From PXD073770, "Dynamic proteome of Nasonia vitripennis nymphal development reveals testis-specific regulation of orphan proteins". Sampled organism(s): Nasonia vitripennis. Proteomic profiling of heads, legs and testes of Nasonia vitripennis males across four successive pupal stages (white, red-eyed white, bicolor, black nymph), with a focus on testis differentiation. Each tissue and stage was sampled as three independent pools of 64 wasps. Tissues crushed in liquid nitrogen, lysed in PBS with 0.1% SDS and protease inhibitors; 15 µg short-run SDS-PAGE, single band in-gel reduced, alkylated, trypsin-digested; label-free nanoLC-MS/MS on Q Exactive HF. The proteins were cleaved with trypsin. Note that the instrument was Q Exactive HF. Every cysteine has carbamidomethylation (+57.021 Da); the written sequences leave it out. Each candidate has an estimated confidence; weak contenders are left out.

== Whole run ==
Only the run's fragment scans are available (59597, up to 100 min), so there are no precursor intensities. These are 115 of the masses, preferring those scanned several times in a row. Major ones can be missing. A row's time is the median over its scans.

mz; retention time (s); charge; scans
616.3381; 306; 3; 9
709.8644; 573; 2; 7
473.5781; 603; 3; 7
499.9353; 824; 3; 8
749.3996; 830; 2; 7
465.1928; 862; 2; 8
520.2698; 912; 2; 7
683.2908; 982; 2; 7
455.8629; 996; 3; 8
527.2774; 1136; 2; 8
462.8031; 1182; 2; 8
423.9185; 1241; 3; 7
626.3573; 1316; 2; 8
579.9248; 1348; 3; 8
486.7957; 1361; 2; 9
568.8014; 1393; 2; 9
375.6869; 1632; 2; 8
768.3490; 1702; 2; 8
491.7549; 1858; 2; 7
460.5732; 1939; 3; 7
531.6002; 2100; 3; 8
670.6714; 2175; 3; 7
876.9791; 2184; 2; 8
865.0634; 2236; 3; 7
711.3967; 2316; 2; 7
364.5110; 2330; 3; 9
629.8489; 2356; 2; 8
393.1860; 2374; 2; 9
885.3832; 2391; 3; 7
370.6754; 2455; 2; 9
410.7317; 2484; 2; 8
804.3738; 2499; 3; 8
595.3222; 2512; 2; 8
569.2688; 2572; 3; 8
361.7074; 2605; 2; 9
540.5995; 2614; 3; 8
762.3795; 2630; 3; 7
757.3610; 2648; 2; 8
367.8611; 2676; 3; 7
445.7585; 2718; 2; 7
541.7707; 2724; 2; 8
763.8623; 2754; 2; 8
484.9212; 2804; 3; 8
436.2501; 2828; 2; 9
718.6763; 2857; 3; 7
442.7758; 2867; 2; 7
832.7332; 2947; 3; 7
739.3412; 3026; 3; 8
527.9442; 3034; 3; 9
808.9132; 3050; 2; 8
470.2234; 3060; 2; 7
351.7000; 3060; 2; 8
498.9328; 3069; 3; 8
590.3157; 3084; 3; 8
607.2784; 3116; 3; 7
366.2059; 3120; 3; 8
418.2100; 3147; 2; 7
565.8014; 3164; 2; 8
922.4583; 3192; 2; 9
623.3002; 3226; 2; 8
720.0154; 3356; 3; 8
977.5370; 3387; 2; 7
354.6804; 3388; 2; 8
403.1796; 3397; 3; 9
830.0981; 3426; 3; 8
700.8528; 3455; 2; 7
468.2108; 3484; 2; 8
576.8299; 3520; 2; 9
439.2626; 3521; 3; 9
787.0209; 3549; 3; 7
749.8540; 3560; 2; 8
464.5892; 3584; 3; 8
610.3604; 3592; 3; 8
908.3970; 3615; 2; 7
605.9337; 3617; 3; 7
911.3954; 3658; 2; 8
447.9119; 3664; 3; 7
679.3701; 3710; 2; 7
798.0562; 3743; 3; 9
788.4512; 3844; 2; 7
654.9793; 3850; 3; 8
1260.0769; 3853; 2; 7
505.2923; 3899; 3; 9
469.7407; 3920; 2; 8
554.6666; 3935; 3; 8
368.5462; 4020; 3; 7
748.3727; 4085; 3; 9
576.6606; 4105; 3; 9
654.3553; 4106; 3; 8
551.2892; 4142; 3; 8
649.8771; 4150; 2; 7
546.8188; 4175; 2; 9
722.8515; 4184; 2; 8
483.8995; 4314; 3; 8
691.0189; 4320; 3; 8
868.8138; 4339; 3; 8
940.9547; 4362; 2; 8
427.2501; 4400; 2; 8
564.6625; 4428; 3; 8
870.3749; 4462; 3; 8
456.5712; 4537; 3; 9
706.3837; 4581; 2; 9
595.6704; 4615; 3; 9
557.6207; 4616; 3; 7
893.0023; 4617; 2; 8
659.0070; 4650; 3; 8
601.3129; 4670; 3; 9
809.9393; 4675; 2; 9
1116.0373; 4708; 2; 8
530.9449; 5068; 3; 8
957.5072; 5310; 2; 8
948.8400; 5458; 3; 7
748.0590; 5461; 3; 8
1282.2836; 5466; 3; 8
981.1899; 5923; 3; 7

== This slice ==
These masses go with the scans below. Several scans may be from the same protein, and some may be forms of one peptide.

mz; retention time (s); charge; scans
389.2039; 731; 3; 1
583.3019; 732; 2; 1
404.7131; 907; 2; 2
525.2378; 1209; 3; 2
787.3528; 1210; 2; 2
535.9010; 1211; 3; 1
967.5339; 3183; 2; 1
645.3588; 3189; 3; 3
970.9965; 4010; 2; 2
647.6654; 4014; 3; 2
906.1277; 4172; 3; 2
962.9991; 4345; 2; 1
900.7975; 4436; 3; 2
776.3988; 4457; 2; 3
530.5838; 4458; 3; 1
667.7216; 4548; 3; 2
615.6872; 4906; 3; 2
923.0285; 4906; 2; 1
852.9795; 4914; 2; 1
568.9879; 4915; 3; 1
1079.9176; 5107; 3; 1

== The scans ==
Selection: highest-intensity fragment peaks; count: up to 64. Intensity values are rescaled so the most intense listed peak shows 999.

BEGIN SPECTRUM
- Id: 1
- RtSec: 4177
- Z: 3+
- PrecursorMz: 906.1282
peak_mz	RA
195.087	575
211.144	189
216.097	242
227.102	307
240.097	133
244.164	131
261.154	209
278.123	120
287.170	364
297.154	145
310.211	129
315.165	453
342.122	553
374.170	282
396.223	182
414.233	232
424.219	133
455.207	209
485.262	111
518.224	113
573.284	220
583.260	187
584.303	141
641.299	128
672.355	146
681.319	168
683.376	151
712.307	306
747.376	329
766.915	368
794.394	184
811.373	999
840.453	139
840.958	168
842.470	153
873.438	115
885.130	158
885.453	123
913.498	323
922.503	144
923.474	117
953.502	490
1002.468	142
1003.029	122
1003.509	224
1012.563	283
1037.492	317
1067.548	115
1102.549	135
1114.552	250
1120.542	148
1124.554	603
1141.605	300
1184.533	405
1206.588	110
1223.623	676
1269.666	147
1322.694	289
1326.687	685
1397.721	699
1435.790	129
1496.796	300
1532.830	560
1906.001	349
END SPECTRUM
Identified fragments:
* 261.154 = y2 +NK
* 424.219 = y3 +Y
* 681.319 = y5 +QE
* 794.394 = y6 +I
* 922.503 = y7 +K
* 1124.554 = y9 +SD
* 1223.623 = y10 +V
* 1322.694 = y11 +V
* 1435.790 = y12 +L
* 1532.830 = y13 +P
* 766.915 = y13^2
* 840.453 = y14^2 +F
* 1906.001 = y16 +PE
* 953.502 = y16^2
* 1003.029 = y17^2 +V
* 1067.548 = y18^2 +E
* 195.087 = b2 +GH
* 342.122 = b3 +M[Oxidation]
* 455.207 = b4 +I
* 583.260 = b5 +Q
* 712.307 = b6 +E
* 811.373 = b7 +V
* 1184.533 = b10 +PEF
* 641.299 = b11^2 +P
* 747.376 = b13^2 +LV
* 1206.588 = y10-NH3
* 278.123 = b3-CH4SO
* 1120.542 = b10-CH4SO
* 211.144 = int PL
* 227.102 = int PE
* 310.211 = int PLV
* 374.170 = int PEF
* 518.224 = int M[Oxidation]IQE
* 584.303 = int PEFPL
* 683.376 = int PEFPLV
* 840.958 = y14^2 M+1
Rank 1: GHM[Oxidation]IQEVPEFPLVVSDKIQEYNK - confident, 99%
Source protein: Large ribosomal subunit protein uL4 C-terminal domain-containing protein (100114585, A0A7M7G9F4)
Likely co-fragmented peptide: SAGVVAGQEVAAVVAEEPK (2+, m/z 905.98): b3 216.097, y2 244.164, b4 315.165, b5 414.233, y5 573.284, y6 672.355, y9 913.498, y10 1012.563, y11 1141.605, y12 1269.666, y13 1326.687, y14 1397.721, y15 1496.796

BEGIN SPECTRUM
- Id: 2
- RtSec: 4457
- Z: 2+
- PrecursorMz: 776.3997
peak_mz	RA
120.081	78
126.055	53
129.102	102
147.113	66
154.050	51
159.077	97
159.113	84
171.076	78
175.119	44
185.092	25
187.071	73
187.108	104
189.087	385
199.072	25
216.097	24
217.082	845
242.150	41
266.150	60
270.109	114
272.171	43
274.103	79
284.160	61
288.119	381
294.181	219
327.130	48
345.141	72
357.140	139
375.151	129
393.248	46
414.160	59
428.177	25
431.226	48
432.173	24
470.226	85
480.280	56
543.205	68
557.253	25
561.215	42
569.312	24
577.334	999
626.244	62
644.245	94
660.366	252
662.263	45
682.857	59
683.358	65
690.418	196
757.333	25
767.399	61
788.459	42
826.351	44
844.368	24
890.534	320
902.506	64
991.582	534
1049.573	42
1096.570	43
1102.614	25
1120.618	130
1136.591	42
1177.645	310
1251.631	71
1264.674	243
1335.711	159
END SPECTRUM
Identified fragments:
* 147.113 = y1 +K
* 294.181 = y2 +F
* 393.248 = y3 +V
* 480.280 = y4 +S
* 577.334 = y5 +P
* 690.418 = y6 +L
* 890.534 = y8 +IS
* 991.582 = y9 +T
* 1120.618 = y10 +E
* 1177.645 = y11 +G
* 1264.674 = y12 +S
* 1335.711 = y13 +A
* 217.082 = b2 +SE
* 288.119 = b3 +A
* 375.151 = b4 +S
* 432.173 = b5 +G
* 561.215 = b6 +E
* 662.263 = b7 +T
* 129.102 = y1-H2O
* 1102.614 = y10-H2O
* 199.072 = b2-H2O
* 270.109 = b3-H2O
* 357.140 = b4-H2O
* 414.160 = b5-H2O
* 543.205 = b6-H2O
* 644.245 = b7-H2O
* 757.333 = b8-H2O
* 844.368 = b9-H2O
* 189.087 = a2
* 767.399 = parent-H2O^2
* 159.077 = int AS
* 159.113 = int SV-CO
* 185.092 = int PS
* 187.071 = int GE
* 187.108 = int SV
* 216.097 = int ASG
* 266.150 = int PSV-H2O
* 274.103 = int SGE
* 284.160 = int PSV
* 345.141 = int EASG
* 431.226 = int PSVF
* 120.081 = imm F
Rank 1: SEASGETISLPSVFK - confident, 99%
Source protein: Large ribosomal subunit protein uL4 C-terminal domain-containing protein (100114585, A0A7M7G9F4)

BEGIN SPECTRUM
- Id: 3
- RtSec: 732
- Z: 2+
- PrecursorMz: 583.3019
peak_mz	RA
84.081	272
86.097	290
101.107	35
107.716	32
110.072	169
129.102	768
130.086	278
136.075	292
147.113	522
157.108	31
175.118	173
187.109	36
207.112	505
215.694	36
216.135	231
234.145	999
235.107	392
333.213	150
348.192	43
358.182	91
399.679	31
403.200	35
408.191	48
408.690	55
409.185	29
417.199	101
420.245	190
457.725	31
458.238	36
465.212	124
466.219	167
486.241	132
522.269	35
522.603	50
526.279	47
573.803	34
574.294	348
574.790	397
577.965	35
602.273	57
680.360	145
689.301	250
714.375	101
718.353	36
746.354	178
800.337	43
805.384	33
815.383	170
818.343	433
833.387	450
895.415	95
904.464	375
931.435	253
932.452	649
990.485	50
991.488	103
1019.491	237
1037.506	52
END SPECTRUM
Identified fragments:
* 147.113 = y1 +K
* 234.145 = y2 +S
* 333.213 = y3 +V
* 420.245 = y4 +S
* 680.360 = y6 +PY
* 526.279 = y9^2 +SRQ
* 358.182 = b3 +NSR
* 486.241 = b4 +Q
* 746.354 = b6 +PY
* 833.387 = b7 +S
* 417.199 = b7^2
* 932.452 = b8 +V
* 1019.491 = b9 +S
* 129.102 = y1-H2O
* 130.086 = y1-NH3
* 216.135 = y2-H2O
* 815.383 = b7-H2O
* 408.191 = b7-H2O^2
* 457.725 = b8-H2O^2
* 904.464 = a8
* 991.488 = a9
* 574.294 = parent-H2O^2
* 574.790 = parent-NH3^2
* 187.109 = int SV
* 84.081 = imm K-NH3
* 101.107 = imm K
* 136.075 = imm Y
Rank 1: NSRQPYSVSK - confident, 99%
Source protein: Large ribosomal subunit protein uL4 C-terminal domain-containing protein (100114585, A0A7M7G9F4)

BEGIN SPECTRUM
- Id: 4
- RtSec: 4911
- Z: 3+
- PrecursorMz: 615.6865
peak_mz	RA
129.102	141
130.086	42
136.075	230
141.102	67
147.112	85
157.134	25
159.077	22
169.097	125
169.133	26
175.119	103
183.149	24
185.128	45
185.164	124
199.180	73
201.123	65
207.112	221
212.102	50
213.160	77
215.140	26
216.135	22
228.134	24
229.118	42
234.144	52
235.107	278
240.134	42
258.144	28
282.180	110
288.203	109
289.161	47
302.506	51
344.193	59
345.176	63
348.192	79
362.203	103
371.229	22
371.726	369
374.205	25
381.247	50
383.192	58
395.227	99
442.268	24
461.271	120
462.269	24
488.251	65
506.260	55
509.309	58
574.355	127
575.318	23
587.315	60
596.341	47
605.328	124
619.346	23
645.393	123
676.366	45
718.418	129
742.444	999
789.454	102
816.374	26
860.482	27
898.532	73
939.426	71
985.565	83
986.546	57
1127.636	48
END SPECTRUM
Identified fragments:
* 147.112 = y1 +K
* 234.144 = y2 +S
* 362.203 = y3 +Q
* 461.271 = y4 +V
* 574.355 = y5 +L
* 645.393 = y6 +A
* 742.444 = y7 +P
* 371.726 = y7^2
* 898.532 = y9 +GV
* 985.565 = y10 +S
* 1127.636 = y12 +AA
* 235.107 = b2 +YA
* 348.192 = b3 +I
* 605.328 = b6 +VSA
* 718.418 = b7 +I
* 789.454 = b8 +A
* 860.482 = b9 +A
* 129.102 = y1-H2O
* 130.086 = y1-NH3
* 216.135 = y2-H2O
* 344.193 = y3-H2O
* 345.176 = y3-NH3
* 587.315 = b6-H2O
* 207.112 = a2
* 141.102 = int PA-CO
* 157.134 = int AI-CO
* 159.077 = int SA
* 169.097 = int PA
* 185.128 = int AI
* 185.164 = int IV-CO
* 213.160 = int IV
* 228.134 = int VQ
* 240.134 = int VSA-H2O
* 258.144 = int VSA
* 282.180 = int PAL
* 371.229 = int AIVS
* 381.247 = int VPAL
* 509.309 = int PALVQ
* 596.341 = int PALVQS
* 136.075 = imm Y
Rank 1: YAIVSAIAASGVPALVQSK - confident, 99%
Source protein: Large ribosomal subunit protein uL4 C-terminal domain-containing protein (100114585, A0A7M7G9F4)

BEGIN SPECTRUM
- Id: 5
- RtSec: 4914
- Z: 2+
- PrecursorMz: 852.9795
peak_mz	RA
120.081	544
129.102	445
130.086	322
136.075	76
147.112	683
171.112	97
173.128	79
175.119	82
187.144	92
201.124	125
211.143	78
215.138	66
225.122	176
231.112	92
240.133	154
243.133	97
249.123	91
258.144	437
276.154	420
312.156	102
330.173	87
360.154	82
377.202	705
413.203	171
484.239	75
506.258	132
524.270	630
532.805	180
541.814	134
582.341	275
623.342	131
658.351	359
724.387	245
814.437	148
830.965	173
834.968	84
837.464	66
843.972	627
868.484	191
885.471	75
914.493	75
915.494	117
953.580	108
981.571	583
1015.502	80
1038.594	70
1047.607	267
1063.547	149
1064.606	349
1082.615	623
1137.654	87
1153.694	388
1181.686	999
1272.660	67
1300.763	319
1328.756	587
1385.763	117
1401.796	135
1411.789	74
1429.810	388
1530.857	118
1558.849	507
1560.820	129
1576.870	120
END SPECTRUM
Identified fragments:
* 147.112 = y1 +K
* 276.154 = y2 +E
* 377.202 = y3 +T
* 524.270 = y4 +F
* 623.342 = y5 +V
* 724.387 = y6 +T
* 837.464 = y7 +I
* 1047.607 = y9 +PL
* 243.133 = b2 +[Acetyl]-SL
* 658.351 = b6
* 868.484 = b8 +PL
* 981.571 = b9 +I
* 1082.615 = b10 +T
* 541.814 = b10^2
* 1181.686 = b11 +V
* 1328.756 = b12 +F
* 1429.810 = b13 +T
* 1558.849 = b14 +E
* 129.102 = y1-H2O
* 130.086 = y1-NH3
* 258.144 = y2-H2O
* 506.258 = y4-H2O
* 225.122 = b2-H2O
* 312.156 = b3-H2O
* 413.203 = b4-H2O
* 484.239 = b5-H2O
* 1064.606 = b10-H2O
* 532.805 = b10-H2O^2
* 582.341 = b11-H2O^2
* 1411.789 = b13-H2O
* 215.138 = a2
* 953.580 = a9
* 1153.694 = a11
* 1300.763 = a12
* 1530.857 = a14
* 843.972 = parent-H2O^2
* 173.128 = int LS-CO
* 201.124 = int LS
* 211.143 = int PL
* 231.112 = int FT-H2O
* 249.123 = int FT
* 120.081 = imm F
Rank 1: [Acetyl]-SLSTARPLITVFTEK - confident, 99%
Source protein: Large ribosomal subunit protein uL4 C-terminal domain-containing protein (100114585, A0A7M7G9F4)

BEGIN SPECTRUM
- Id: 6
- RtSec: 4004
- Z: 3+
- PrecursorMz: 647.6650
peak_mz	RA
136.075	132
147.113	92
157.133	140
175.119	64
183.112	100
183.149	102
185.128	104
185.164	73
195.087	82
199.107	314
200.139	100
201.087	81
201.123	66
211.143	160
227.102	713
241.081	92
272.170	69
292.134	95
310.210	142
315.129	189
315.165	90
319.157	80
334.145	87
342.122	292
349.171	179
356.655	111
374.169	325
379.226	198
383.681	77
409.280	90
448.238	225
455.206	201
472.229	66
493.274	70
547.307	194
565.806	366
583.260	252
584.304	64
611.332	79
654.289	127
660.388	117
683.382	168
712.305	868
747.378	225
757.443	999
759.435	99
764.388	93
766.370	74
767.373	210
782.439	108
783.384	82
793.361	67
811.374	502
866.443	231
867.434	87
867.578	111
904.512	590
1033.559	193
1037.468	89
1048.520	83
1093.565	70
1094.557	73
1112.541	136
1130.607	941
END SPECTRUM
Against scan 1, this peptide measures about 775.39 Da lighter. Recurring here: that scan's b2, b3, b4, b5, b6, b7 and b13^2. Shifted by that mass: scan 1's y7 to 147.113 (y1 here), y9 to 349.171 (y3 here), y10 to 448.238 (y4 here), y11 to 547.307 (y5 here), y12 to 660.388 (y6 here).
Identified fragments:
* 147.113 = y1 +K
* 349.171 = y3 +SD
* 448.238 = y4 +V
* 547.307 = y5 +V
* 660.388 = y6 +L
* 757.443 = y7 +P
* 379.226 = y7^2
* 904.512 = y8 +F
* 1033.559 = y9 +E
* 1130.607 = y10 +P
* 565.806 = y10^2
* 195.087 = b2 +GH
* 342.122 = b3 +M[Oxidation]
* 455.206 = b4 +I
* 583.260 = b5 +Q
* 292.134 = b5^2
* 712.305 = b6 +E
* 356.655 = b6^2
* 811.374 = b7 +V
* 1037.468 = b9 +PE
* 747.378 = b13^2
* 793.361 = b7-H2O
* 783.384 = a7
* 183.149 = int PL-CO
* 199.107 = int PE-CO
* 211.143 = int PL
* 227.102 = int PE
* 310.210 = int PLV
* 374.169 = int PEF
* 409.280 = int PLVV
* 584.304 = int PEFPL
Rank 1: GHM[Oxidation]IQEVPEFPLVVSDK - confident, 99%
Source protein: Large ribosomal subunit protein uL4 C-terminal domain-containing protein (100114585, A0A7M7G9F4)
Likely co-fragmented peptide: AENIVLAFCEK (2+, m/z 647.33): b2 201.087, b3 315.129, y5 654.289, y6 767.373, y7 866.443, y9 1093.565

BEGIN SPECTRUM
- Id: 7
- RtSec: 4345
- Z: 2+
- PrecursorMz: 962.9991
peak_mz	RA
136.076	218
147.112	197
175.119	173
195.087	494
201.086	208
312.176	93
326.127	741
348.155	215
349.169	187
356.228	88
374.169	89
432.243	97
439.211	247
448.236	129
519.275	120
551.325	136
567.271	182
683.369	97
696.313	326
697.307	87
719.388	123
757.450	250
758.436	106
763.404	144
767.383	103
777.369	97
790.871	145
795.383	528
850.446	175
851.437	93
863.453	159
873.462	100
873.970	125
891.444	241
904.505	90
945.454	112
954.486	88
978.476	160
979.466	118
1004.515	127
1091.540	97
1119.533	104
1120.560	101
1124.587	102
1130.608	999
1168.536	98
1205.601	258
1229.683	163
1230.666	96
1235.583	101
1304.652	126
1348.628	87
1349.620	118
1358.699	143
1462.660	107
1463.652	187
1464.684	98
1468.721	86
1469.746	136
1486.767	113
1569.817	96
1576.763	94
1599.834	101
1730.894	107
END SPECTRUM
Relative to scan 6, the neutral mass is about 15.99 Da lighter. The peaks in common include that scan's b2, y1, y3, y4, y7, y8 and y10. Moved by the same mass: scan 6's b3 to 326.127, b4 to 439.211, b5 to 567.271, b6 to 696.313, b7 to 795.383.
Identified fragments:
* 147.112 = y1 +K
* 349.169 = y3 +SD
* 448.236 = y4 +V
* 757.450 = y7 +PLV
* 904.505 = y8 +F
* 1130.608 = y10 +PE
* 1229.683 = y11 +V
* 1358.699 = y12 +E
* 1486.767 = y13 +Q
* 1599.834 = y14 +I
* 1730.894 = y15 +M
* 195.087 = b2 +GH
* 326.127 = b3 +M
* 439.211 = b4 +I
* 567.271 = b5 +Q
* 696.313 = b6 +E
* 795.383 = b7 +V
* 1168.536 = b10 +PEF
* 1469.746 = y13-NH3
* 777.369 = b7-H2O
* 767.383 = a7
* 954.486 = parent-NH3^2
* 374.169 = int PEF
* 683.369 = int PEFPLV
Rank 1: GHMIQEVPEFPLVVSDK - confident, 99%
Source protein: Large ribosomal subunit protein uL4 C-terminal domain-containing protein (100114585, A0A7M7G9F4)
Likely co-fragmented peptide: EAFLNNDDLGDSLSGVEK (2+, m/z 961.95): b2 201.086, b3 348.155, y4 432.243, y5 519.275, y7 719.388, y9 891.444, y14 1462.660

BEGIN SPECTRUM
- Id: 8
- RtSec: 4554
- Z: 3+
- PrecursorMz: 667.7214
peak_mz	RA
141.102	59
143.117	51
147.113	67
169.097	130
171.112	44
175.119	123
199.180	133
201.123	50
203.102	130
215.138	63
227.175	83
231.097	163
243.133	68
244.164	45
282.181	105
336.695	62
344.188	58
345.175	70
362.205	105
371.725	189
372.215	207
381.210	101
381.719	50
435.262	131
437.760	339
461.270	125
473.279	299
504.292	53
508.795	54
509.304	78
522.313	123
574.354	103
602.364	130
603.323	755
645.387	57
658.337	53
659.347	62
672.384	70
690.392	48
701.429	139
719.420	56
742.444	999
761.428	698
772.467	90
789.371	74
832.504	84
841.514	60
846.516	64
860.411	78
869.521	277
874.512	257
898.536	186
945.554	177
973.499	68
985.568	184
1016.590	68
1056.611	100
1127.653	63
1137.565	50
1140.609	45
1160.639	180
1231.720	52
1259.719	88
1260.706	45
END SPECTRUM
Compared with scan 4, the neutral mass is about 156.10 Da heavier. The peaks in common include that scan's y4, y5, y6, y7, y7^2, y9, y10 and y12. Moved by the same mass: that scan's b3 to 504.292 (b4 here), b6 to 761.428 (b7 here), b7 to 874.512 (b8 here), b8 to 945.554 (b9 here), b9 to 1016.590 (b10 here).
Identified fragments:
* 147.113 = y1 +K
* 362.205 = y3 +QS
* 461.270 = y4 +V
* 574.354 = y5 +L
* 645.387 = y6 +A
* 742.444 = y7 +P
* 371.725 = y7^2
* 841.514 = y8 +V
* 898.536 = y9 +G
* 985.568 = y10 +S
* 1056.611 = y11 +A
* 1127.653 = y12 +A
* 504.292 = b4
* 690.392 = b6 +VS
* 761.428 = b7 +A
* 874.512 = b8 +I
* 437.760 = b8^2
* 945.554 = b9 +A
* 473.279 = b9^2
* 1016.590 = b10 +A
* 508.795 = b10^2
* 1160.639 = b12 +SG
* 1259.719 = b13 +V
* 344.188 = y3-H2O
* 345.175 = y3-NH3
* 672.384 = b6-H2O
* 336.695 = b6-H2O^2
* 372.215 = b7-H2O^2
* 846.516 = a8
* 1231.720 = a13
* 141.102 = int PA-CO
* 169.097 = int PA
* 282.181 = int PAL
* 509.304 = int PALVQ
Rank 1: RYAIVSAIAASGVPALVQSK - confident, 99%
Source protein: Large ribosomal subunit protein uL4 C-terminal domain-containing protein (100114585, A0A7M7G9F4)
Likely co-fragmented peptide: LLIGQHGILSTPAVSNIIR (3+, m/z 668.07): y1 175.119, b2 227.175, y5 602.364, y6 701.429, b7 719.420, y7 772.467, b8 832.504, y8 869.521

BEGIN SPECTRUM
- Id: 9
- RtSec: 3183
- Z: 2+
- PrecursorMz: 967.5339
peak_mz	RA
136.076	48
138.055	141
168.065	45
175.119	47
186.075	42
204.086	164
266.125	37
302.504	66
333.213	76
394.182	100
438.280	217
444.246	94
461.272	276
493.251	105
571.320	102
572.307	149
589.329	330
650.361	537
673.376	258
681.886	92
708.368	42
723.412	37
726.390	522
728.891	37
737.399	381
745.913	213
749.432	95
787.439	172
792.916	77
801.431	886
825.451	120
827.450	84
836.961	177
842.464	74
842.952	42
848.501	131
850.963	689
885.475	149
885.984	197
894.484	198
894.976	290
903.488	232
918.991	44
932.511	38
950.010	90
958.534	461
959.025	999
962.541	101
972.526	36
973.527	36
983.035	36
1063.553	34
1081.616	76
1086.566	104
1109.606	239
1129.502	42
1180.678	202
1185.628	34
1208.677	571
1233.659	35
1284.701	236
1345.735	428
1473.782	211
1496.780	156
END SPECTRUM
Identified fragments:
* 333.213 = y3 +VSK
* 461.272 = y4 +Q
* 589.329 = y5 +Q
* 726.390 = y6 +H
* 825.451 = y7 +V
* 972.526 = y8 +F
* 1086.566 = y9 +N
* 1185.628 = y10 +V
* 1284.701 = y11 +V
* 1496.780 = y13 +PD
* 438.280 = b4
* 650.361 = b6 +PD
* 749.432 = b7 +V
* 848.501 = b8 +V
* 962.541 = b9 +N
* 1109.606 = b10 +F
* 1208.677 = b11 +V
* 1345.735 = b12 +H
* 673.376 = b12^2
* 1473.782 = b13 +Q
* 737.399 = b13^2
* 801.431 = b14^2 +Q
* 850.963 = b15^2 +V
* 894.484 = b16^2 +S
* 444.246 = y4-NH3
* 571.320 = y5-H2O
* 572.307 = y5-NH3
* 708.368 = y6-H2O
* 728.891 = b13-NH3^2
* 792.916 = b14-NH3^2
* 885.475 = b16-H2O^2
* 1081.616 = a10
* 1180.678 = a11
* 958.534 = parent-H2O^2
* 959.025 = parent-NH3^2
* 266.125 = int HQ
* 394.182 = int HQQ
* 493.251 = int VHQQ
* 885.984 = b16-H2O^2 M+1
* 973.527 = y8 M+1
Rank 1: APIRPDVVNFVHQQVSK - confident, 99%
Source protein: Large ribosomal subunit protein uL4 C-terminal domain-containing protein (100114585, A0A7M7G9F4)

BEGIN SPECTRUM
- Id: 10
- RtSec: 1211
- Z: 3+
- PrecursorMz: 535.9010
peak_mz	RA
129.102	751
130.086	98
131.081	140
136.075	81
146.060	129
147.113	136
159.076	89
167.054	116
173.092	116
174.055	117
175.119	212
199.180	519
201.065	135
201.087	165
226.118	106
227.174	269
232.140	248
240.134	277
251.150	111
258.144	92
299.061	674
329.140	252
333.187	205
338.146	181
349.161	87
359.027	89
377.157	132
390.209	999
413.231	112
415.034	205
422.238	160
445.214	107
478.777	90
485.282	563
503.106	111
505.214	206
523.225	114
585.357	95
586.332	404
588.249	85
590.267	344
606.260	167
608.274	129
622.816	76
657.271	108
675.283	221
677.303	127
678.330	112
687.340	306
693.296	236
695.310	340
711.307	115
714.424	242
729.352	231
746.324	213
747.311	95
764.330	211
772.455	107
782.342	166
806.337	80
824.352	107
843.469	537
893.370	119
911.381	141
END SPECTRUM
Identified fragments:
* 175.119 = y1 +R
* 232.140 = y2 +G
* 333.187 = y3 +T
* 390.209 = y4 +G
* 608.274 = y5 +W[Dioxidation]
* 695.310 = y6 +S
* 824.352 = y7 +E
* 201.087 = b2 +EA
* 523.225 = b5 +GHQ
* 711.307 = b7 +TS
* 782.342 = b8 +A
* 911.381 = b9 +E
* 590.267 = y5-H2O
* 677.303 = y6-H2O
* 806.337 = y7-H2O
* 377.157 = b4-H2O
* 505.214 = b5-H2O
* 693.296 = b7-H2O
* 764.330 = b8-H2O
* 893.370 = b9-H2O
* 173.092 = a2
Rank 1: EAGHQTSAESW[Dioxidation]GTGR - fairly confident, 90%
Source protein: Large ribosomal subunit protein uL4 C-terminal domain-containing protein (100114585, A0A7M7G9F4)

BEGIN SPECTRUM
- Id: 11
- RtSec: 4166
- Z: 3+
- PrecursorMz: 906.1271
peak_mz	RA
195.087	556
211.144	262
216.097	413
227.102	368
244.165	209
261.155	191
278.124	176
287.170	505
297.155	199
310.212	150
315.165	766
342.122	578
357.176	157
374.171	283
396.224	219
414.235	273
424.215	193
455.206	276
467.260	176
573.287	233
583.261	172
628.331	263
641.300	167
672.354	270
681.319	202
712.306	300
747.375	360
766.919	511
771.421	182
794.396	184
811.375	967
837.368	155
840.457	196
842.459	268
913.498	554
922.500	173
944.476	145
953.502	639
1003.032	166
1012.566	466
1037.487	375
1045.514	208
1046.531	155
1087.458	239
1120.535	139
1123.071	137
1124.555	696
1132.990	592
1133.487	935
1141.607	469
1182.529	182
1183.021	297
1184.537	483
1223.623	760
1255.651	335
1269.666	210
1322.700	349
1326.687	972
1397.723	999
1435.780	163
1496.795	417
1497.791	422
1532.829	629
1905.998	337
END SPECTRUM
Same precursor as scan 1 and at about the same time. Recurring here: scan 1's y11, y12, y13, y13^2, y14^2, y16, y16^2 and y17^2.
Identified fragments:
* 261.155 = y2 +NK
* 424.215 = y3 +Y
* 681.319 = y5 +QE
* 794.396 = y6 +I
* 922.500 = y7 +K
* 1124.555 = y9 +SD
* 1223.623 = y10 +V
* 1322.700 = y11 +V
* 1435.780 = y12 +L
* 1532.829 = y13 +P
* 766.919 = y13^2
* 840.457 = y14^2 +F
* 1905.998 = y16 +PE
* 953.502 = y16^2
* 1003.032 = y17^2 +V
* 195.087 = b2 +GH
* 342.122 = b3 +M[Oxidation]
* 455.206 = b4 +I
* 583.261 = b5 +Q
* 712.306 = b6 +E
* 811.375 = b7 +V
* 1184.537 = b10 +PEF
* 641.300 = b11^2 +P
* 747.375 = b13^2 +LV
* 1123.071 = y19-NH3^2
* 278.124 = b3-CH4SO
* 1120.535 = b10-CH4SO
* 211.144 = int PL
* 227.102 = int PE
* 310.212 = int PLV
* 357.176 = int QEV
* 374.171 = int PEF
Rank 1: GHM[Oxidation]IQEVPEFPLVVSDKIQEYNK - confident, 99%
Source protein: Large ribosomal subunit protein uL4 C-terminal domain-containing protein (100114585, A0A7M7G9F4)
Likely co-fragmented peptide: SAGVVAGQEVAAVVAEEPK (2+, m/z 905.98): b3 216.097, y2 244.165, b4 315.165, b5 414.235, y5 573.287, y6 672.354, y7 771.421, y8 842.459, y9 913.498, y10 1012.566, y11 1141.607, y12 1269.666, y13 1326.687, y14 1397.723, y15 1496.795

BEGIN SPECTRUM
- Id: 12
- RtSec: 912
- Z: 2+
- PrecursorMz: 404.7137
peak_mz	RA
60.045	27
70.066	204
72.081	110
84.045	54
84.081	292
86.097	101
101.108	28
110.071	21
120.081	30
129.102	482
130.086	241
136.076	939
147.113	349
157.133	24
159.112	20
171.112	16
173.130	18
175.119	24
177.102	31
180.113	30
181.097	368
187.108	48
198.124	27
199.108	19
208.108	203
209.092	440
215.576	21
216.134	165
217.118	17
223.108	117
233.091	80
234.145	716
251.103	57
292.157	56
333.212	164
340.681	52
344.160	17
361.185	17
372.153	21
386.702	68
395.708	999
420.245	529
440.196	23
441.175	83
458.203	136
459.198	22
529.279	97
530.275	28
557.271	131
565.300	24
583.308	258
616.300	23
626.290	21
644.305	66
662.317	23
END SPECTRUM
Relative to scan 3, this peptide measures about 357.18 Da lighter. The peaks in common include scan 3's y1, y2, y3 and y4. Moved by the same mass: scan 3's b9 to 662.317 (b6 here).
Identified fragments:
* 147.113 = y1 +K
* 234.145 = y2 +S
* 333.212 = y3 +V
* 420.245 = y4 +S
* 583.308 = y5 +Y
* 292.157 = y5^2
* 340.681 = y6^2 +P
* 662.317 = b6
* 129.102 = y1-H2O
* 130.086 = y1-NH3
* 216.134 = y2-H2O
* 217.118 = y2-NH3
* 565.300 = y5-H2O
* 208.108 = b2-H2O
* 209.092 = b2-NH3
* 372.153 = b3-NH3
* 458.203 = b4-H2O
* 557.271 = b5-H2O
* 644.305 = b6-H2O
* 198.124 = a2
* 361.185 = a3
* 395.708 = parent-H2O^2
* 159.112 = int SV-CO
* 187.108 = int SV
* 223.108 = int YS-CO
* 233.091 = int YS-H2O
* 251.103 = int YS
* 60.045 = imm S
* 70.066 = imm P
* 72.081 = imm V
* 84.045 = imm Q-NH3
* 84.081 = imm K-NH3
* 101.108 = imm K
* 136.076 = imm Y
Rank 1: QPYSVSK - fairly confident, 95%
Source protein: Large ribosomal subunit protein uL4 C-terminal domain-containing protein (100114585, A0A7M7G9F4)

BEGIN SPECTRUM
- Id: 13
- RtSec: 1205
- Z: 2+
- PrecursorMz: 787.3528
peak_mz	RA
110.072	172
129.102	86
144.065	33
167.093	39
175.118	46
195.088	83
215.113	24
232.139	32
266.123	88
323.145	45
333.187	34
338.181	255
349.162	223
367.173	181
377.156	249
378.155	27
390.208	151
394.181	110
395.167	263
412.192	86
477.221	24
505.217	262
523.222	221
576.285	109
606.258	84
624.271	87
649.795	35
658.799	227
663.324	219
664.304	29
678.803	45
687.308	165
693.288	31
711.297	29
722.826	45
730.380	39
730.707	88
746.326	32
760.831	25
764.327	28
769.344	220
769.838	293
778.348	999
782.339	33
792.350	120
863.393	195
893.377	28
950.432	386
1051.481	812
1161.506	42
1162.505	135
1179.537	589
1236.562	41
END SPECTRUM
Compared with scan 10, the neutral mass is about 31.99 Da lighter. Recurring here: that scan's b5, b7, b8, y1, y2, y3 and y4. Moved by the same mass: scan 10's y5 to 576.285, y6 to 663.324, y7 to 792.350.
Identified fragments:
* 175.118 = y1 +R
* 232.139 = y2 +G
* 333.187 = y3 +T
* 390.208 = y4 +G
* 576.285 = y5 +W
* 663.324 = y6 +S
* 792.350 = y7 +E
* 863.393 = y8 +A
* 950.432 = y9 +S
* 1051.481 = y10 +T
* 1179.537 = y11 +Q
* 658.799 = y12^2 +H
* 687.308 = y13^2 +G
* 722.826 = y14^2 +A
* 395.167 = b4
* 523.222 = b5 +Q
* 624.271 = b6 +T
* 711.297 = b7 +S
* 782.339 = b8 +A
* 215.113 = y2-NH3
* 1161.506 = y11-H2O
* 1162.505 = y11-NH3
* 649.795 = y12-H2O^2
* 678.803 = y13-NH3^2
* 377.156 = b4-H2O
* 505.217 = b5-H2O
* 606.258 = b6-H2O
* 693.288 = b7-H2O
* 764.327 = b8-H2O
* 893.377 = b9-H2O
* 367.173 = a4
* 778.348 = parent-H2O^2
* 167.093 = int GH-CO
* 195.088 = int GH
* 266.123 = int HQ
* 323.145 = int GHQ
* 394.181 = int AGHQ
* 110.072 = imm H
Rank 1: EAGHQTSAESWGTGR - confident, 99%
Source protein: Large ribosomal subunit protein uL4 C-terminal domain-containing protein (100114585, A0A7M7G9F4)

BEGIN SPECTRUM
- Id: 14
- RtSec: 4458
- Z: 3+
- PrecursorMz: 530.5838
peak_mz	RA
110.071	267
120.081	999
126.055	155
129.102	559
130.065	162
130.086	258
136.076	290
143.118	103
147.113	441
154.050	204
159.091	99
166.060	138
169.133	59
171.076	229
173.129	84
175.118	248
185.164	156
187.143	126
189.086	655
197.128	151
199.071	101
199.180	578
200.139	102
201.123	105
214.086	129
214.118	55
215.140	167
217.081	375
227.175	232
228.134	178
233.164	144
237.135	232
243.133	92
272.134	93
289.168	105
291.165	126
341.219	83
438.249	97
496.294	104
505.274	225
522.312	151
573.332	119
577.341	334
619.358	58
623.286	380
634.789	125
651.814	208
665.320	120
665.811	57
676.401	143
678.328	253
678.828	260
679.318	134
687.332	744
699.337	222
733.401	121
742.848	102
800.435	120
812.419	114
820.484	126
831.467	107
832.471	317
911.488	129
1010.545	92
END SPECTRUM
Identified fragments:
* 147.113 = y1 +K
* 197.128 = y3^2 +VF
* 289.168 = y5^2 +PS
* 496.294 = y9^2
* 651.814 = y12^2 +SGE[Cation:Ca]
* 687.332 = y13^2 +A
* 217.081 = b2 +SE
* 129.102 = y1-H2O
* 130.086 = y1-NH3
* 678.328 = y13-H2O^2
* 678.828 = y13-NH3^2
* 742.848 = y14-H2O^2
* 199.071 = b2-H2O
* 189.086 = a2
* 120.081 = imm F
Rank 1: SEASGETISLPSVFK, carrying a calcium ion in place of two protons (+37.947 Da) at an undetermined site - tentative, 40%
Source protein: Large ribosomal subunit protein uL4 C-terminal domain-containing protein (100114585, A0A7M7G9F4), if the peptide is right

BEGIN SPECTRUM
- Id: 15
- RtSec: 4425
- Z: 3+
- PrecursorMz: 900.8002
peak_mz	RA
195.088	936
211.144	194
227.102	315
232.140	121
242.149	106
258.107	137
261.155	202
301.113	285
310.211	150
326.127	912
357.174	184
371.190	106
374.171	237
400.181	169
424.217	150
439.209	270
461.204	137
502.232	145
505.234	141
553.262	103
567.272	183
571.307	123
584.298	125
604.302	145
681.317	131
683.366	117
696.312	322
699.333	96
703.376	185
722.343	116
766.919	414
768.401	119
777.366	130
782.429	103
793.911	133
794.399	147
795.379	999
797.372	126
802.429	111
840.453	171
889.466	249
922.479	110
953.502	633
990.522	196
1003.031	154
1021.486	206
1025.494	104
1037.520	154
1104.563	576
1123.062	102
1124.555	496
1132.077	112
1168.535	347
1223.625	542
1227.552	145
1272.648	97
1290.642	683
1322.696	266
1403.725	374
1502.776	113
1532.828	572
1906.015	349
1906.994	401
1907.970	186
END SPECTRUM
Relative to scan 11, this peptide measures about 15.98 Da lighter. Shared peaks include scan 11's y10, y11, y13, y13^2, y14^2, y16, y16^2 and y17^2. Moved by the same mass: scan 11's b5 to 567.272, b6 to 696.312, b7 to 795.379, b10 to 1168.535.
Identified fragments:
* 261.155 = y2 +NK
* 424.217 = y3 +Y
* 553.262 = y4 +E
* 681.317 = y5 +Q
* 794.399 = y6 +I
* 1037.520 = y8 +DK
* 1124.555 = y9 +S
* 1223.625 = y10 +V
* 1322.696 = y11 +V
* 1532.828 = y13 +PL
* 766.919 = y13^2
* 840.453 = y14^2 +F
* 1906.015 = y16 +PE
* 953.502 = y16^2
* 1003.031 = y17^2 +V
* 195.088 = b2 +GH
* 326.127 = b3 +M
* 439.209 = b4 +I
* 567.272 = b5 +Q
* 696.312 = b6 +E
* 795.379 = b7 +V
* 1021.486 = b9 +PE
* 1168.535 = b10 +F
* 1906.994 = b17
* 1123.062 = y19-NH3^2
* 777.366 = b7-H2O
* 502.232 = b9-H2O^2
* 211.144 = int PL
* 227.102 = int PE
* 242.149 = int IQ
* 258.107 = int QE
* 310.211 = int PLV
* 357.174 = int QEV
* 371.190 = int IQE
* 374.171 = int PEF
Rank 1: GHMIQEVPEFPLVVSDKIQEYNK - fairly confident, 90%
Source protein: Large ribosomal subunit protein uL4 C-terminal domain-containing protein (100114585, A0A7M7G9F4)

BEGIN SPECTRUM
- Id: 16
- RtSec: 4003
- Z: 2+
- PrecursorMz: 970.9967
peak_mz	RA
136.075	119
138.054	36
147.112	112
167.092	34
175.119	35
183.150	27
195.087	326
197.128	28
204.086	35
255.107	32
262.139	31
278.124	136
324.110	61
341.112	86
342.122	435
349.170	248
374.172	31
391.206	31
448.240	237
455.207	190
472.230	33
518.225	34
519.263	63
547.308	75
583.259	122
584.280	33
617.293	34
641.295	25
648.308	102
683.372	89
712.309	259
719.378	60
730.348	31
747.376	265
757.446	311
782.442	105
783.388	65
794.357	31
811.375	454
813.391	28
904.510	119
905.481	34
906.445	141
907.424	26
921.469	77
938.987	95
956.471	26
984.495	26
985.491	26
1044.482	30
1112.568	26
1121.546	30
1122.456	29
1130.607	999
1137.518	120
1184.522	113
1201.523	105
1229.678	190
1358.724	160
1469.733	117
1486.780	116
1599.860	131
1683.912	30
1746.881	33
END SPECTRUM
Same neutral mass as scan 6, in a different charge state and at about the same time. Shared peaks include scan 6's b13^2, y1, y3, y4, y5, y7, y8 and y10.
Identified fragments:
* 147.112 = y1 +K
* 262.139 = y2 +D
* 349.170 = y3 +S
* 448.240 = y4 +V
* 547.308 = y5 +V
* 757.446 = y7 +PL
* 904.510 = y8 +F
* 1130.607 = y10 +PE
* 1229.678 = y11 +V
* 1358.724 = y12 +E
* 1486.780 = y13 +Q
* 1599.860 = y14 +I
* 1746.881 = y15 +M[Oxidation]
* 195.087 = b2 +GH
* 342.122 = b3 +M[Oxidation]
* 455.207 = b4 +I
* 583.259 = b5 +Q
* 712.309 = b6 +E
* 811.375 = b7 +V
* 641.295 = b11^2
* 747.376 = b13^2 +LV
* 1469.733 = y13-NH3
* 278.124 = b3-CH4SO
* 324.110 = b3-H2O
* 391.206 = b4-CH4SO
* 519.263 = b5-CH4SO
* 648.308 = b6-CH4SO
* 794.357 = b7-NH3
* 167.092 = a2
* 938.987 = parent-CH4SO^2
* 197.128 = int VP
* 374.172 = int PEF
* 518.225 = int M[Oxidation]IQE
* 683.372 = int PEFPLV
Rank 1: GHM[Oxidation]IQEVPEFPLVVSDK - confident, 99%
Source protein: Large ribosomal subunit protein uL4 C-terminal domain-containing protein (100114585, A0A7M7G9F4)

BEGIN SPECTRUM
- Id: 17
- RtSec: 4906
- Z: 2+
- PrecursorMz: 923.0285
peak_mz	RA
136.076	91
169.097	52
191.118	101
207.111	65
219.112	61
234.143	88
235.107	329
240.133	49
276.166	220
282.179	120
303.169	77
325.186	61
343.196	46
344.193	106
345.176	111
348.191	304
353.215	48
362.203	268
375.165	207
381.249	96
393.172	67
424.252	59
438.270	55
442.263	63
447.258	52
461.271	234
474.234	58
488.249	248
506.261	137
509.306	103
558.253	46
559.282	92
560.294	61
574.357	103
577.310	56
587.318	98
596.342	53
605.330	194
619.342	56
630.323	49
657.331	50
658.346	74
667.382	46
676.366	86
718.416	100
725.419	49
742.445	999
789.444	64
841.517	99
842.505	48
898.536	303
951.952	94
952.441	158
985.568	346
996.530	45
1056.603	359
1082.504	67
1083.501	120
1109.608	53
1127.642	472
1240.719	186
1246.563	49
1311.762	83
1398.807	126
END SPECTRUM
Same neutral mass as scan 4, in a different charge state and at about the same time. Recurring here: scan 4's y2, y3, y4, y5, y7, y9, y10 and y12.
Identified fragments:
* 234.143 = y2 +SK
* 362.203 = y3 +Q
* 461.271 = y4 +V
* 574.357 = y5 +L
* 742.445 = y7 +PA
* 841.517 = y8 +V
* 898.536 = y9 +G
* 985.568 = y10 +S
* 1056.603 = y11 +A
* 1127.642 = y12 +A
* 1240.719 = y13 +I
* 1311.762 = y14 +A
* 1398.807 = y15 +S
* 235.107 = b2 +YA
* 348.191 = b3 +I
* 447.258 = b4 +V
* 605.330 = b6 +SA
* 718.416 = b7 +I
* 789.444 = b8 +A
* 344.193 = y3-H2O
* 345.176 = y3-NH3
* 725.419 = y7-NH3
* 587.318 = b6-H2O
* 207.111 = a2
* 169.097 = int PA
* 282.179 = int PAL
* 325.186 = int GVPA
* 343.196 = int SAIA
* 381.249 = int VPAL
* 509.306 = int PALVQ
* 596.342 = int PALVQS
* 136.076 = imm Y
Rank 1: YAIVSAIAASGVPALVQSK - confident, 99%
Source protein: Large ribosomal subunit protein uL4 C-terminal domain-containing protein (100114585, A0A7M7G9F4)

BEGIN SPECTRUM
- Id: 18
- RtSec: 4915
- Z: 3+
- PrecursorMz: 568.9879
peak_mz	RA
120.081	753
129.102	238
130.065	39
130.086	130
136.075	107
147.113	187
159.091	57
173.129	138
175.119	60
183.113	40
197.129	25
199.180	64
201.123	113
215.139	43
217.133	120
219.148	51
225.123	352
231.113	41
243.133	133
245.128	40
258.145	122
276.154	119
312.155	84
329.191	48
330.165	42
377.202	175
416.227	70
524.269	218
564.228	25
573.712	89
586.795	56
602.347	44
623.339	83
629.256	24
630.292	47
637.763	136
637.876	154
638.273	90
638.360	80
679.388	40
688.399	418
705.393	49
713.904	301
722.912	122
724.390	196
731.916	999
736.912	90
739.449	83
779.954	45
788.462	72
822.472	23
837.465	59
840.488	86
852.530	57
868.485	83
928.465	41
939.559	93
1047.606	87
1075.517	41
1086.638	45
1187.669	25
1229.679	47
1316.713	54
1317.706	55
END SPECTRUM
The same neutral mass as scan 5, in a different charge state and at about the same time. The peaks in common include scan 5's y1, y2, y3, y4, y5, y6, y7 and y9.
Identified fragments:
* 147.113 = y1 +K
* 276.154 = y2 +E
* 377.202 = y3 +T
* 524.269 = y4 +F
* 623.339 = y5 +V
* 724.390 = y6 +T
* 837.465 = y7 +I
* 1047.606 = y9 +PL
* 637.876 = y11^2 +AR
* 688.399 = y12^2 +T
* 731.916 = y13^2 +S
* 788.462 = y14^2 +L
* 243.133 = b2 +[Acetyl]-SL
* 330.165 = b3 +S
* 868.485 = b8
* 129.102 = y1-H2O
* 130.086 = y1-NH3
* 258.145 = y2-H2O
* 679.388 = y12-H2O^2
* 722.912 = y13-H2O^2
* 225.123 = b2-H2O
* 312.155 = b3-H2O
* 215.139 = a2
* 840.488 = a8
* 173.129 = int LS-CO
* 183.113 = int LS-H2O
* 201.123 = int LS
* 329.191 = int TAR
* 416.227 = int STAR
* 120.081 = imm F
Rank 1: [Acetyl]-SLSTARPLITVFTEK - confident, 99%
Source protein: Large ribosomal subunit protein uL4 C-terminal domain-containing protein (100114585, A0A7M7G9F4)

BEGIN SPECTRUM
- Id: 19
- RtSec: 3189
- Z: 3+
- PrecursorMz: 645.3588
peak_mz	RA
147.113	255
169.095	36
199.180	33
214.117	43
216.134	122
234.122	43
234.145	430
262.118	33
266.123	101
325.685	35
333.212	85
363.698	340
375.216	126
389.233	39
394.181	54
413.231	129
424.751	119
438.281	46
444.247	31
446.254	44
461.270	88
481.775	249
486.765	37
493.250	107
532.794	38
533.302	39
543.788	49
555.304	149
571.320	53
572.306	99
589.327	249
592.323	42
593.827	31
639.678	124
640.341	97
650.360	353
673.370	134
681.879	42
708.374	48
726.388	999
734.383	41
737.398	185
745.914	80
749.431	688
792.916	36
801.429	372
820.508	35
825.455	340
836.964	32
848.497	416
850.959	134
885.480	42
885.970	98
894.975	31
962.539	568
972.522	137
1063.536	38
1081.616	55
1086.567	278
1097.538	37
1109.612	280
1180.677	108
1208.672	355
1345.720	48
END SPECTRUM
Same neutral mass as scan 9, in a different charge state and at about the same time. Recurring here: scan 9's b15^2, y3, y4, y5, y6, y7, y8 and y9.
Identified fragments:
* 147.113 = y1 +K
* 234.145 = y2 +S
* 333.212 = y3 +V
* 461.270 = y4 +Q
* 589.327 = y5 +Q
* 726.388 = y6 +H
* 363.698 = y6^2
* 825.455 = y7 +V
* 413.231 = y7^2
* 972.522 = y8 +F
* 486.765 = y8^2
* 1086.567 = y9 +N
* 543.788 = y9^2
* 169.095 = b2 +AP
* 438.281 = b4 +IR
* 650.360 = b6 +PD
* 325.685 = b6^2
* 749.431 = b7 +V
* 375.216 = b7^2
* 848.497 = b8 +V
* 424.751 = b8^2
* 962.539 = b9 +N
* 481.775 = b9^2
* 1109.612 = b10 +F
* 555.304 = b10^2
* 1208.672 = b11 +V
* 1345.720 = b12 +H
* 673.370 = b12^2
* 737.398 = b13^2 +Q
* 801.429 = b14^2 +Q
* 850.959 = b15^2 +V
* 216.134 = y2-H2O
* 444.247 = y4-NH3
* 571.320 = y5-H2O
* 572.306 = y5-NH3
* 708.374 = y6-H2O
* 792.916 = b14-NH3^2
* 885.480 = b16-H2O^2
* 885.970 = b16-NH3^2
* 1081.616 = a10
* 1180.677 = a11
* 639.678 = parent-NH3^3
* 214.117 = int VN
* 234.122 = int NF-CO
* 262.118 = int NF
* 266.123 = int HQ
* 394.181 = int HQQ
* 493.250 = int VHQQ
Rank 1: APIRPDVVNFVHQQVSK - confident, 99%
Source protein: Large ribosomal subunit protein uL4 C-terminal domain-containing protein (100114585, A0A7M7G9F4)

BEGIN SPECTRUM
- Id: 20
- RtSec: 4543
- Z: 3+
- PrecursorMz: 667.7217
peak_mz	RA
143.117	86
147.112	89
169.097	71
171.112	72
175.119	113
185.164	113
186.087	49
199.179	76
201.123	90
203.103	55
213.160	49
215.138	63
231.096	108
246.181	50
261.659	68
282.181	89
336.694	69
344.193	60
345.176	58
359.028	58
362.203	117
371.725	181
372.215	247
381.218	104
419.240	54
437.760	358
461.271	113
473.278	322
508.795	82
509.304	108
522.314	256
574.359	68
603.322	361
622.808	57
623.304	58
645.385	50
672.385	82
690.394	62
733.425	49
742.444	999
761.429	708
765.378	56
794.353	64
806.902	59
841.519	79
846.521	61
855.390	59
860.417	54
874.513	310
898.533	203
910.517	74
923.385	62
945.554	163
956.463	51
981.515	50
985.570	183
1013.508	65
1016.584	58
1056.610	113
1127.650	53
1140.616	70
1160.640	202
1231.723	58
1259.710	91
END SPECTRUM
The same precursor as scan 8 and at about the same time. Shared peaks include scan 8's y6, y7, y7^2, y8, y9, y10, y11 and y12.
Identified fragments:
* 147.112 = y1 +K
* 362.203 = y3 +QS
* 461.271 = y4 +V
* 574.359 = y5 +L
* 645.385 = y6 +A
* 742.444 = y7 +P
* 371.725 = y7^2
* 841.519 = y8 +V
* 898.533 = y9 +G
* 985.570 = y10 +S
* 1056.610 = y11 +A
* 1127.650 = y12 +A
* 690.394 = b6
* 761.429 = b7 +A
* 381.218 = b7^2
* 874.513 = b8 +I
* 437.760 = b8^2
* 945.554 = b9 +A
* 473.278 = b9^2
* 1016.584 = b10 +A
* 508.795 = b10^2
* 1160.640 = b12 +SG
* 1259.710 = b13 +V
* 344.193 = y3-H2O
* 345.176 = y3-NH3
* 672.385 = b6-H2O
* 336.694 = b6-H2O^2
* 372.215 = b7-H2O^2
* 846.521 = a8
* 169.097 = int PA
* 185.164 = int IV-CO
* 213.160 = int IV
* 282.181 = int PAL
* 509.304 = int PALVQ
Rank 1: RYAIVSAIAASGVPALVQSK - confident, 99%
Source protein: Large ribosomal subunit protein uL4 C-terminal domain-containing protein (100114585, A0A7M7G9F4)

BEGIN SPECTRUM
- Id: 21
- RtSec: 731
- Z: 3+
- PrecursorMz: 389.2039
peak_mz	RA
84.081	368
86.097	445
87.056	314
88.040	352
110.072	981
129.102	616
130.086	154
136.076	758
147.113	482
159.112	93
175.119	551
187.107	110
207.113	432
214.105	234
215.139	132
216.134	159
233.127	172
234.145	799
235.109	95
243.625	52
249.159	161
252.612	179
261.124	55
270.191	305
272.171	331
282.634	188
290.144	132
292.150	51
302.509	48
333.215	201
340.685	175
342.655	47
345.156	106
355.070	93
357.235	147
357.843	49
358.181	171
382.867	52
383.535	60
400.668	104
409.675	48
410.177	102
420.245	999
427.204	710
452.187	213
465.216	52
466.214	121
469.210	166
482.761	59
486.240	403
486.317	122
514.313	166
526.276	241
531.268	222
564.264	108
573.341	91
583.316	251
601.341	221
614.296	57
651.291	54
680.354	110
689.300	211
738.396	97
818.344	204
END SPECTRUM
Same neutral mass as scan 3, in a different charge state and at about the same time. Recurring here: scan 3's b3, b4, y1, y2, y3, y4, y6 and y9^2.
Identified fragments:
* 147.113 = y1 +K
* 234.145 = y2 +S
* 333.215 = y3 +V
* 420.245 = y4 +S
* 583.316 = y5 +Y
* 680.354 = y6 +P
* 340.685 = y6^2
* 482.761 = y8^2 +RQ
* 526.276 = y9^2 +S
* 358.181 = b3 +NSR
* 486.240 = b4 +Q
* 243.625 = b4^2
* 292.150 = b5^2 +P
* 129.102 = y1-H2O
* 130.086 = y1-NH3
* 216.134 = y2-H2O
* 469.210 = b4-NH3
* 235.109 = b4-NH3^2
* 87.056 = a1
* 383.535 = parent-NH3^3
* 84.081 = imm K-NH3
* 136.076 = imm Y
Rank 1: NSRQPYSVSK - confident, 99%
Source protein: Large ribosomal subunit protein uL4 C-terminal domain-containing protein (100114585, A0A7M7G9F4)

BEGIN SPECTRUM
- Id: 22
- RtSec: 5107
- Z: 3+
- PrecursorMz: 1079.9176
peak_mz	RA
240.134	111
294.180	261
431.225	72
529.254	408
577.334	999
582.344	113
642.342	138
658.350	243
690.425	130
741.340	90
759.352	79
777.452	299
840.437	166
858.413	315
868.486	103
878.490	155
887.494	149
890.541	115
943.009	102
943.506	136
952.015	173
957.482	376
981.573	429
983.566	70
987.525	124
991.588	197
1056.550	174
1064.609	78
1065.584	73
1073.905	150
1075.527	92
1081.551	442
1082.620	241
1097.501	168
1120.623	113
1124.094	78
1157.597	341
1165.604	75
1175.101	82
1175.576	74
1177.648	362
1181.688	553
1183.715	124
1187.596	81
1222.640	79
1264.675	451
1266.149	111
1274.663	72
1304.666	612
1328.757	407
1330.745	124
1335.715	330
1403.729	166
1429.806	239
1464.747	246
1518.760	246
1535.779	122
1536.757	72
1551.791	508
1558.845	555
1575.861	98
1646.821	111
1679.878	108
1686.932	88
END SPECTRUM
Against scan 5, the neutral mass is about 1532.79 Da heavier. The peaks in common include scan 5's b6, b8, b9, b10, b11, b12, b13 and b14. Shifted by that mass: scan 5's y1 to 1679.878 (y16 here).
Identified fragments:
* 294.180 = y2 +FK
* 577.334 = y5 +PSV
* 690.425 = y6 +L
* 777.452 = y7 +S
* 890.541 = y8 +I
* 991.588 = y9 +T
* 1120.623 = y10 +E
* 1177.648 = y11 +G
* 1264.675 = y12 +S
* 1335.715 = y13 +A
* 1464.747 = y14 +E
* 1551.791 = y15 +S
* 1679.878 = y16 +K
* 840.437 = y16^2
* 658.350 = b6
* 868.486 = b8 +PL
* 981.573 = b9 +I
* 1082.620 = b10 +T
* 1181.688 = b11 +V
* 1328.757 = b12 +F
* 1429.806 = b13 +T
* 1558.845 = b14 +E
* 1686.932 = b15 +K
* 887.494 = b16^2 +S
* 952.015 = b17^2 +E
* 987.525 = b18^2 +A
* 1124.094 = b21^2 +SGE
* 1274.663 = b24^2 +TIS
* 1064.609 = b10-H2O
* 1065.584 = b10-NH3
* 582.344 = b11-H2O^2
* 878.490 = b16-H2O^2
* 943.009 = b17-H2O^2
* 943.506 = b17-NH3^2
* 1165.604 = b22-H2O^2
* 1222.640 = b23-NH3^2
* 1266.149 = b24-NH3^2
* 1073.905 = parent-H2O^3
* 431.225 = int PSVF
Rank 1: [Acetyl]-SLSTARPLITVFTEKSEASGETISLPSVFK - confident, 99%
Source protein: Large ribosomal subunit protein uL4 C-terminal domain-containing protein (100114585, A0A7M7G9F4)

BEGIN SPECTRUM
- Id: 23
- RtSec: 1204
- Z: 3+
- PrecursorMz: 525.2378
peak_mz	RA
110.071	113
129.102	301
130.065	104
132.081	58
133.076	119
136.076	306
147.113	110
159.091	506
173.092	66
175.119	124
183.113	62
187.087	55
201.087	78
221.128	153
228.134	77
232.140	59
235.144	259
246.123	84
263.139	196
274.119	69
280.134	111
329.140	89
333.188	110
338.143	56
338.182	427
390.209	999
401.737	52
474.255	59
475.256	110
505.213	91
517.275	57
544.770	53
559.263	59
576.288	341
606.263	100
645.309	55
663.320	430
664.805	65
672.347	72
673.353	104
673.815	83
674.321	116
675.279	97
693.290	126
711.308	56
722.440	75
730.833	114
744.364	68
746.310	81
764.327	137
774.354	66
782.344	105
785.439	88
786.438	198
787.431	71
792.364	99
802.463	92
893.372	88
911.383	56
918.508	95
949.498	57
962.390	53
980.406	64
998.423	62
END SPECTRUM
The same neutral mass as scan 13, in a different charge state and at about the same time. Recurring here: that scan's b8, y1, y2, y3, y4, y5, y6 and y7.
Identified fragments:
* 175.119 = y1 +R
* 232.140 = y2 +G
* 333.188 = y3 +T
* 390.209 = y4 +G
* 576.288 = y5 +W
* 663.320 = y6 +S
* 792.364 = y7 +E
* 201.087 = b2 +EA
* 711.308 = b7
* 782.344 = b8 +A
* 911.383 = b9 +E
* 998.423 = b10 +S
* 559.263 = y5-NH3
* 280.134 = y5-NH3^2
* 645.309 = y6-H2O
* 774.354 = y7-H2O
* 505.213 = b5-H2O
* 606.263 = b6-H2O
* 693.290 = b7-H2O
* 764.327 = b8-H2O
* 893.372 = b9-H2O
* 980.406 = b10-H2O
* 173.092 = a2
* 246.123 = int SW-CO
* 274.119 = int SW
* 110.071 = imm H
* 159.091 = imm W
Rank 1: EAGHQTSAESWGTGR - confident, 99%
Source protein: Large ribosomal subunit protein uL4 C-terminal domain-containing protein (100114585, A0A7M7G9F4)

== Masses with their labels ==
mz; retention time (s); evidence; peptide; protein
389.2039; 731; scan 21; NSRQPYSVSK; Large ribosomal subunit protein uL4 C-terminal domain-containing protein (A0A7M7G9F4)
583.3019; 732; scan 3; NSRQPYSVSK; Large ribosomal subunit protein uL4 C-terminal domain-containing protein (A0A7M7G9F4)
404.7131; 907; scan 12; QPYSVSK; Large ribosomal subunit protein uL4 C-terminal domain-containing protein (A0A7M7G9F4)
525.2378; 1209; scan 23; EAGHQTSAESWGTGR; Large ribosomal subunit protein uL4 C-terminal domain-containing protein (A0A7M7G9F4)
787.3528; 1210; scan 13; EAGHQTSAESWGTGR; Large ribosomal subunit protein uL4 C-terminal domain-containing protein (A0A7M7G9F4)
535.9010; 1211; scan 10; EAGHQTSAESW[Dioxidation]GTGR; Large ribosomal subunit protein uL4 C-terminal domain-containing protein (A0A7M7G9F4)
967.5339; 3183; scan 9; APIRPDVVNFVHQQVSK; Large ribosomal subunit protein uL4 C-terminal domain-containing protein (A0A7M7G9F4)
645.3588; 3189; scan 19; APIRPDVVNFVHQQVSK; Large ribosomal subunit protein uL4 C-terminal domain-containing protein (A0A7M7G9F4)
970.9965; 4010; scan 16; GHM[Oxidation]IQEVPEFPLVVSDK; Large ribosomal subunit protein uL4 C-terminal domain-containing protein (A0A7M7G9F4)
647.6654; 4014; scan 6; GHM[Oxidation]IQEVPEFPLVVSDK; Large ribosomal subunit protein uL4 C-terminal domain-containing protein (A0A7M7G9F4)
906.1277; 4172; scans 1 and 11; GHM[Oxidation]IQEVPEFPLVVSDKIQEYNK; Large ribosomal subunit protein uL4 C-terminal domain-containing protein (A0A7M7G9F4)
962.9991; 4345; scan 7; GHMIQEVPEFPLVVSDK; Large ribosomal subunit protein uL4 C-terminal domain-containing protein (A0A7M7G9F4)
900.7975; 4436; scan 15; GHMIQEVPEFPLVVSDKIQEYNK; Large ribosomal subunit protein uL4 C-terminal domain-containing protein (A0A7M7G9F4)
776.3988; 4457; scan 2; SEASGETISLPSVFK; Large ribosomal subunit protein uL4 C-terminal domain-containing protein (A0A7M7G9F4)
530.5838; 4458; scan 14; SEASGETISLPSVFK with a calcium ion in place of two protons (+37.947 Da) (unlocalised) (only a guess); Large ribosomal subunit protein uL4 C-terminal domain-containing protein (A0A7M7G9F4), if the peptide is right
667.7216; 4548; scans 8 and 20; RYAIVSAIAASGVPALVQSK; Large ribosomal subunit protein uL4 C-terminal domain-containing protein (A0A7M7G9F4)
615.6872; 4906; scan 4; YAIVSAIAASGVPALVQSK; Large ribosomal subunit protein uL4 C-terminal domain-containing protein (A0A7M7G9F4)
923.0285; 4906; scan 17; YAIVSAIAASGVPALVQSK; Large ribosomal subunit protein uL4 C-terminal domain-containing protein (A0A7M7G9F4)
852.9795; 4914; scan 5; [Acetyl]-SLSTARPLITVFTEK; Large ribosomal subunit protein uL4 C-terminal domain-containing protein (A0A7M7G9F4)
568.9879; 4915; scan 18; [Acetyl]-SLSTARPLITVFTEK; Large ribosomal subunit protein uL4 C-terminal domain-containing protein (A0A7M7G9F4)
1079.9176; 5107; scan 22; [Acetyl]-SLSTARPLITVFTEKSEASGETISLPSVFK; Large ribosomal subunit protein uL4 C-terminal domain-containing protein (A0A7M7G9F4)

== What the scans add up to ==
- Scans 1, 2, 3, 4, 5, 6, 7, 8, 9, 10, 11, 12, 13, 15, 16, 17, 18, 19, 20, 21, 22 and 23: 11 peptides of Large ribosomal subunit protein uL4 C-terminal domain-containing protein (100114585, A0A7M7G9F4). These scans cover residues 2-73 and 123-165 of its 431 residues. Scan 14 may belong here too.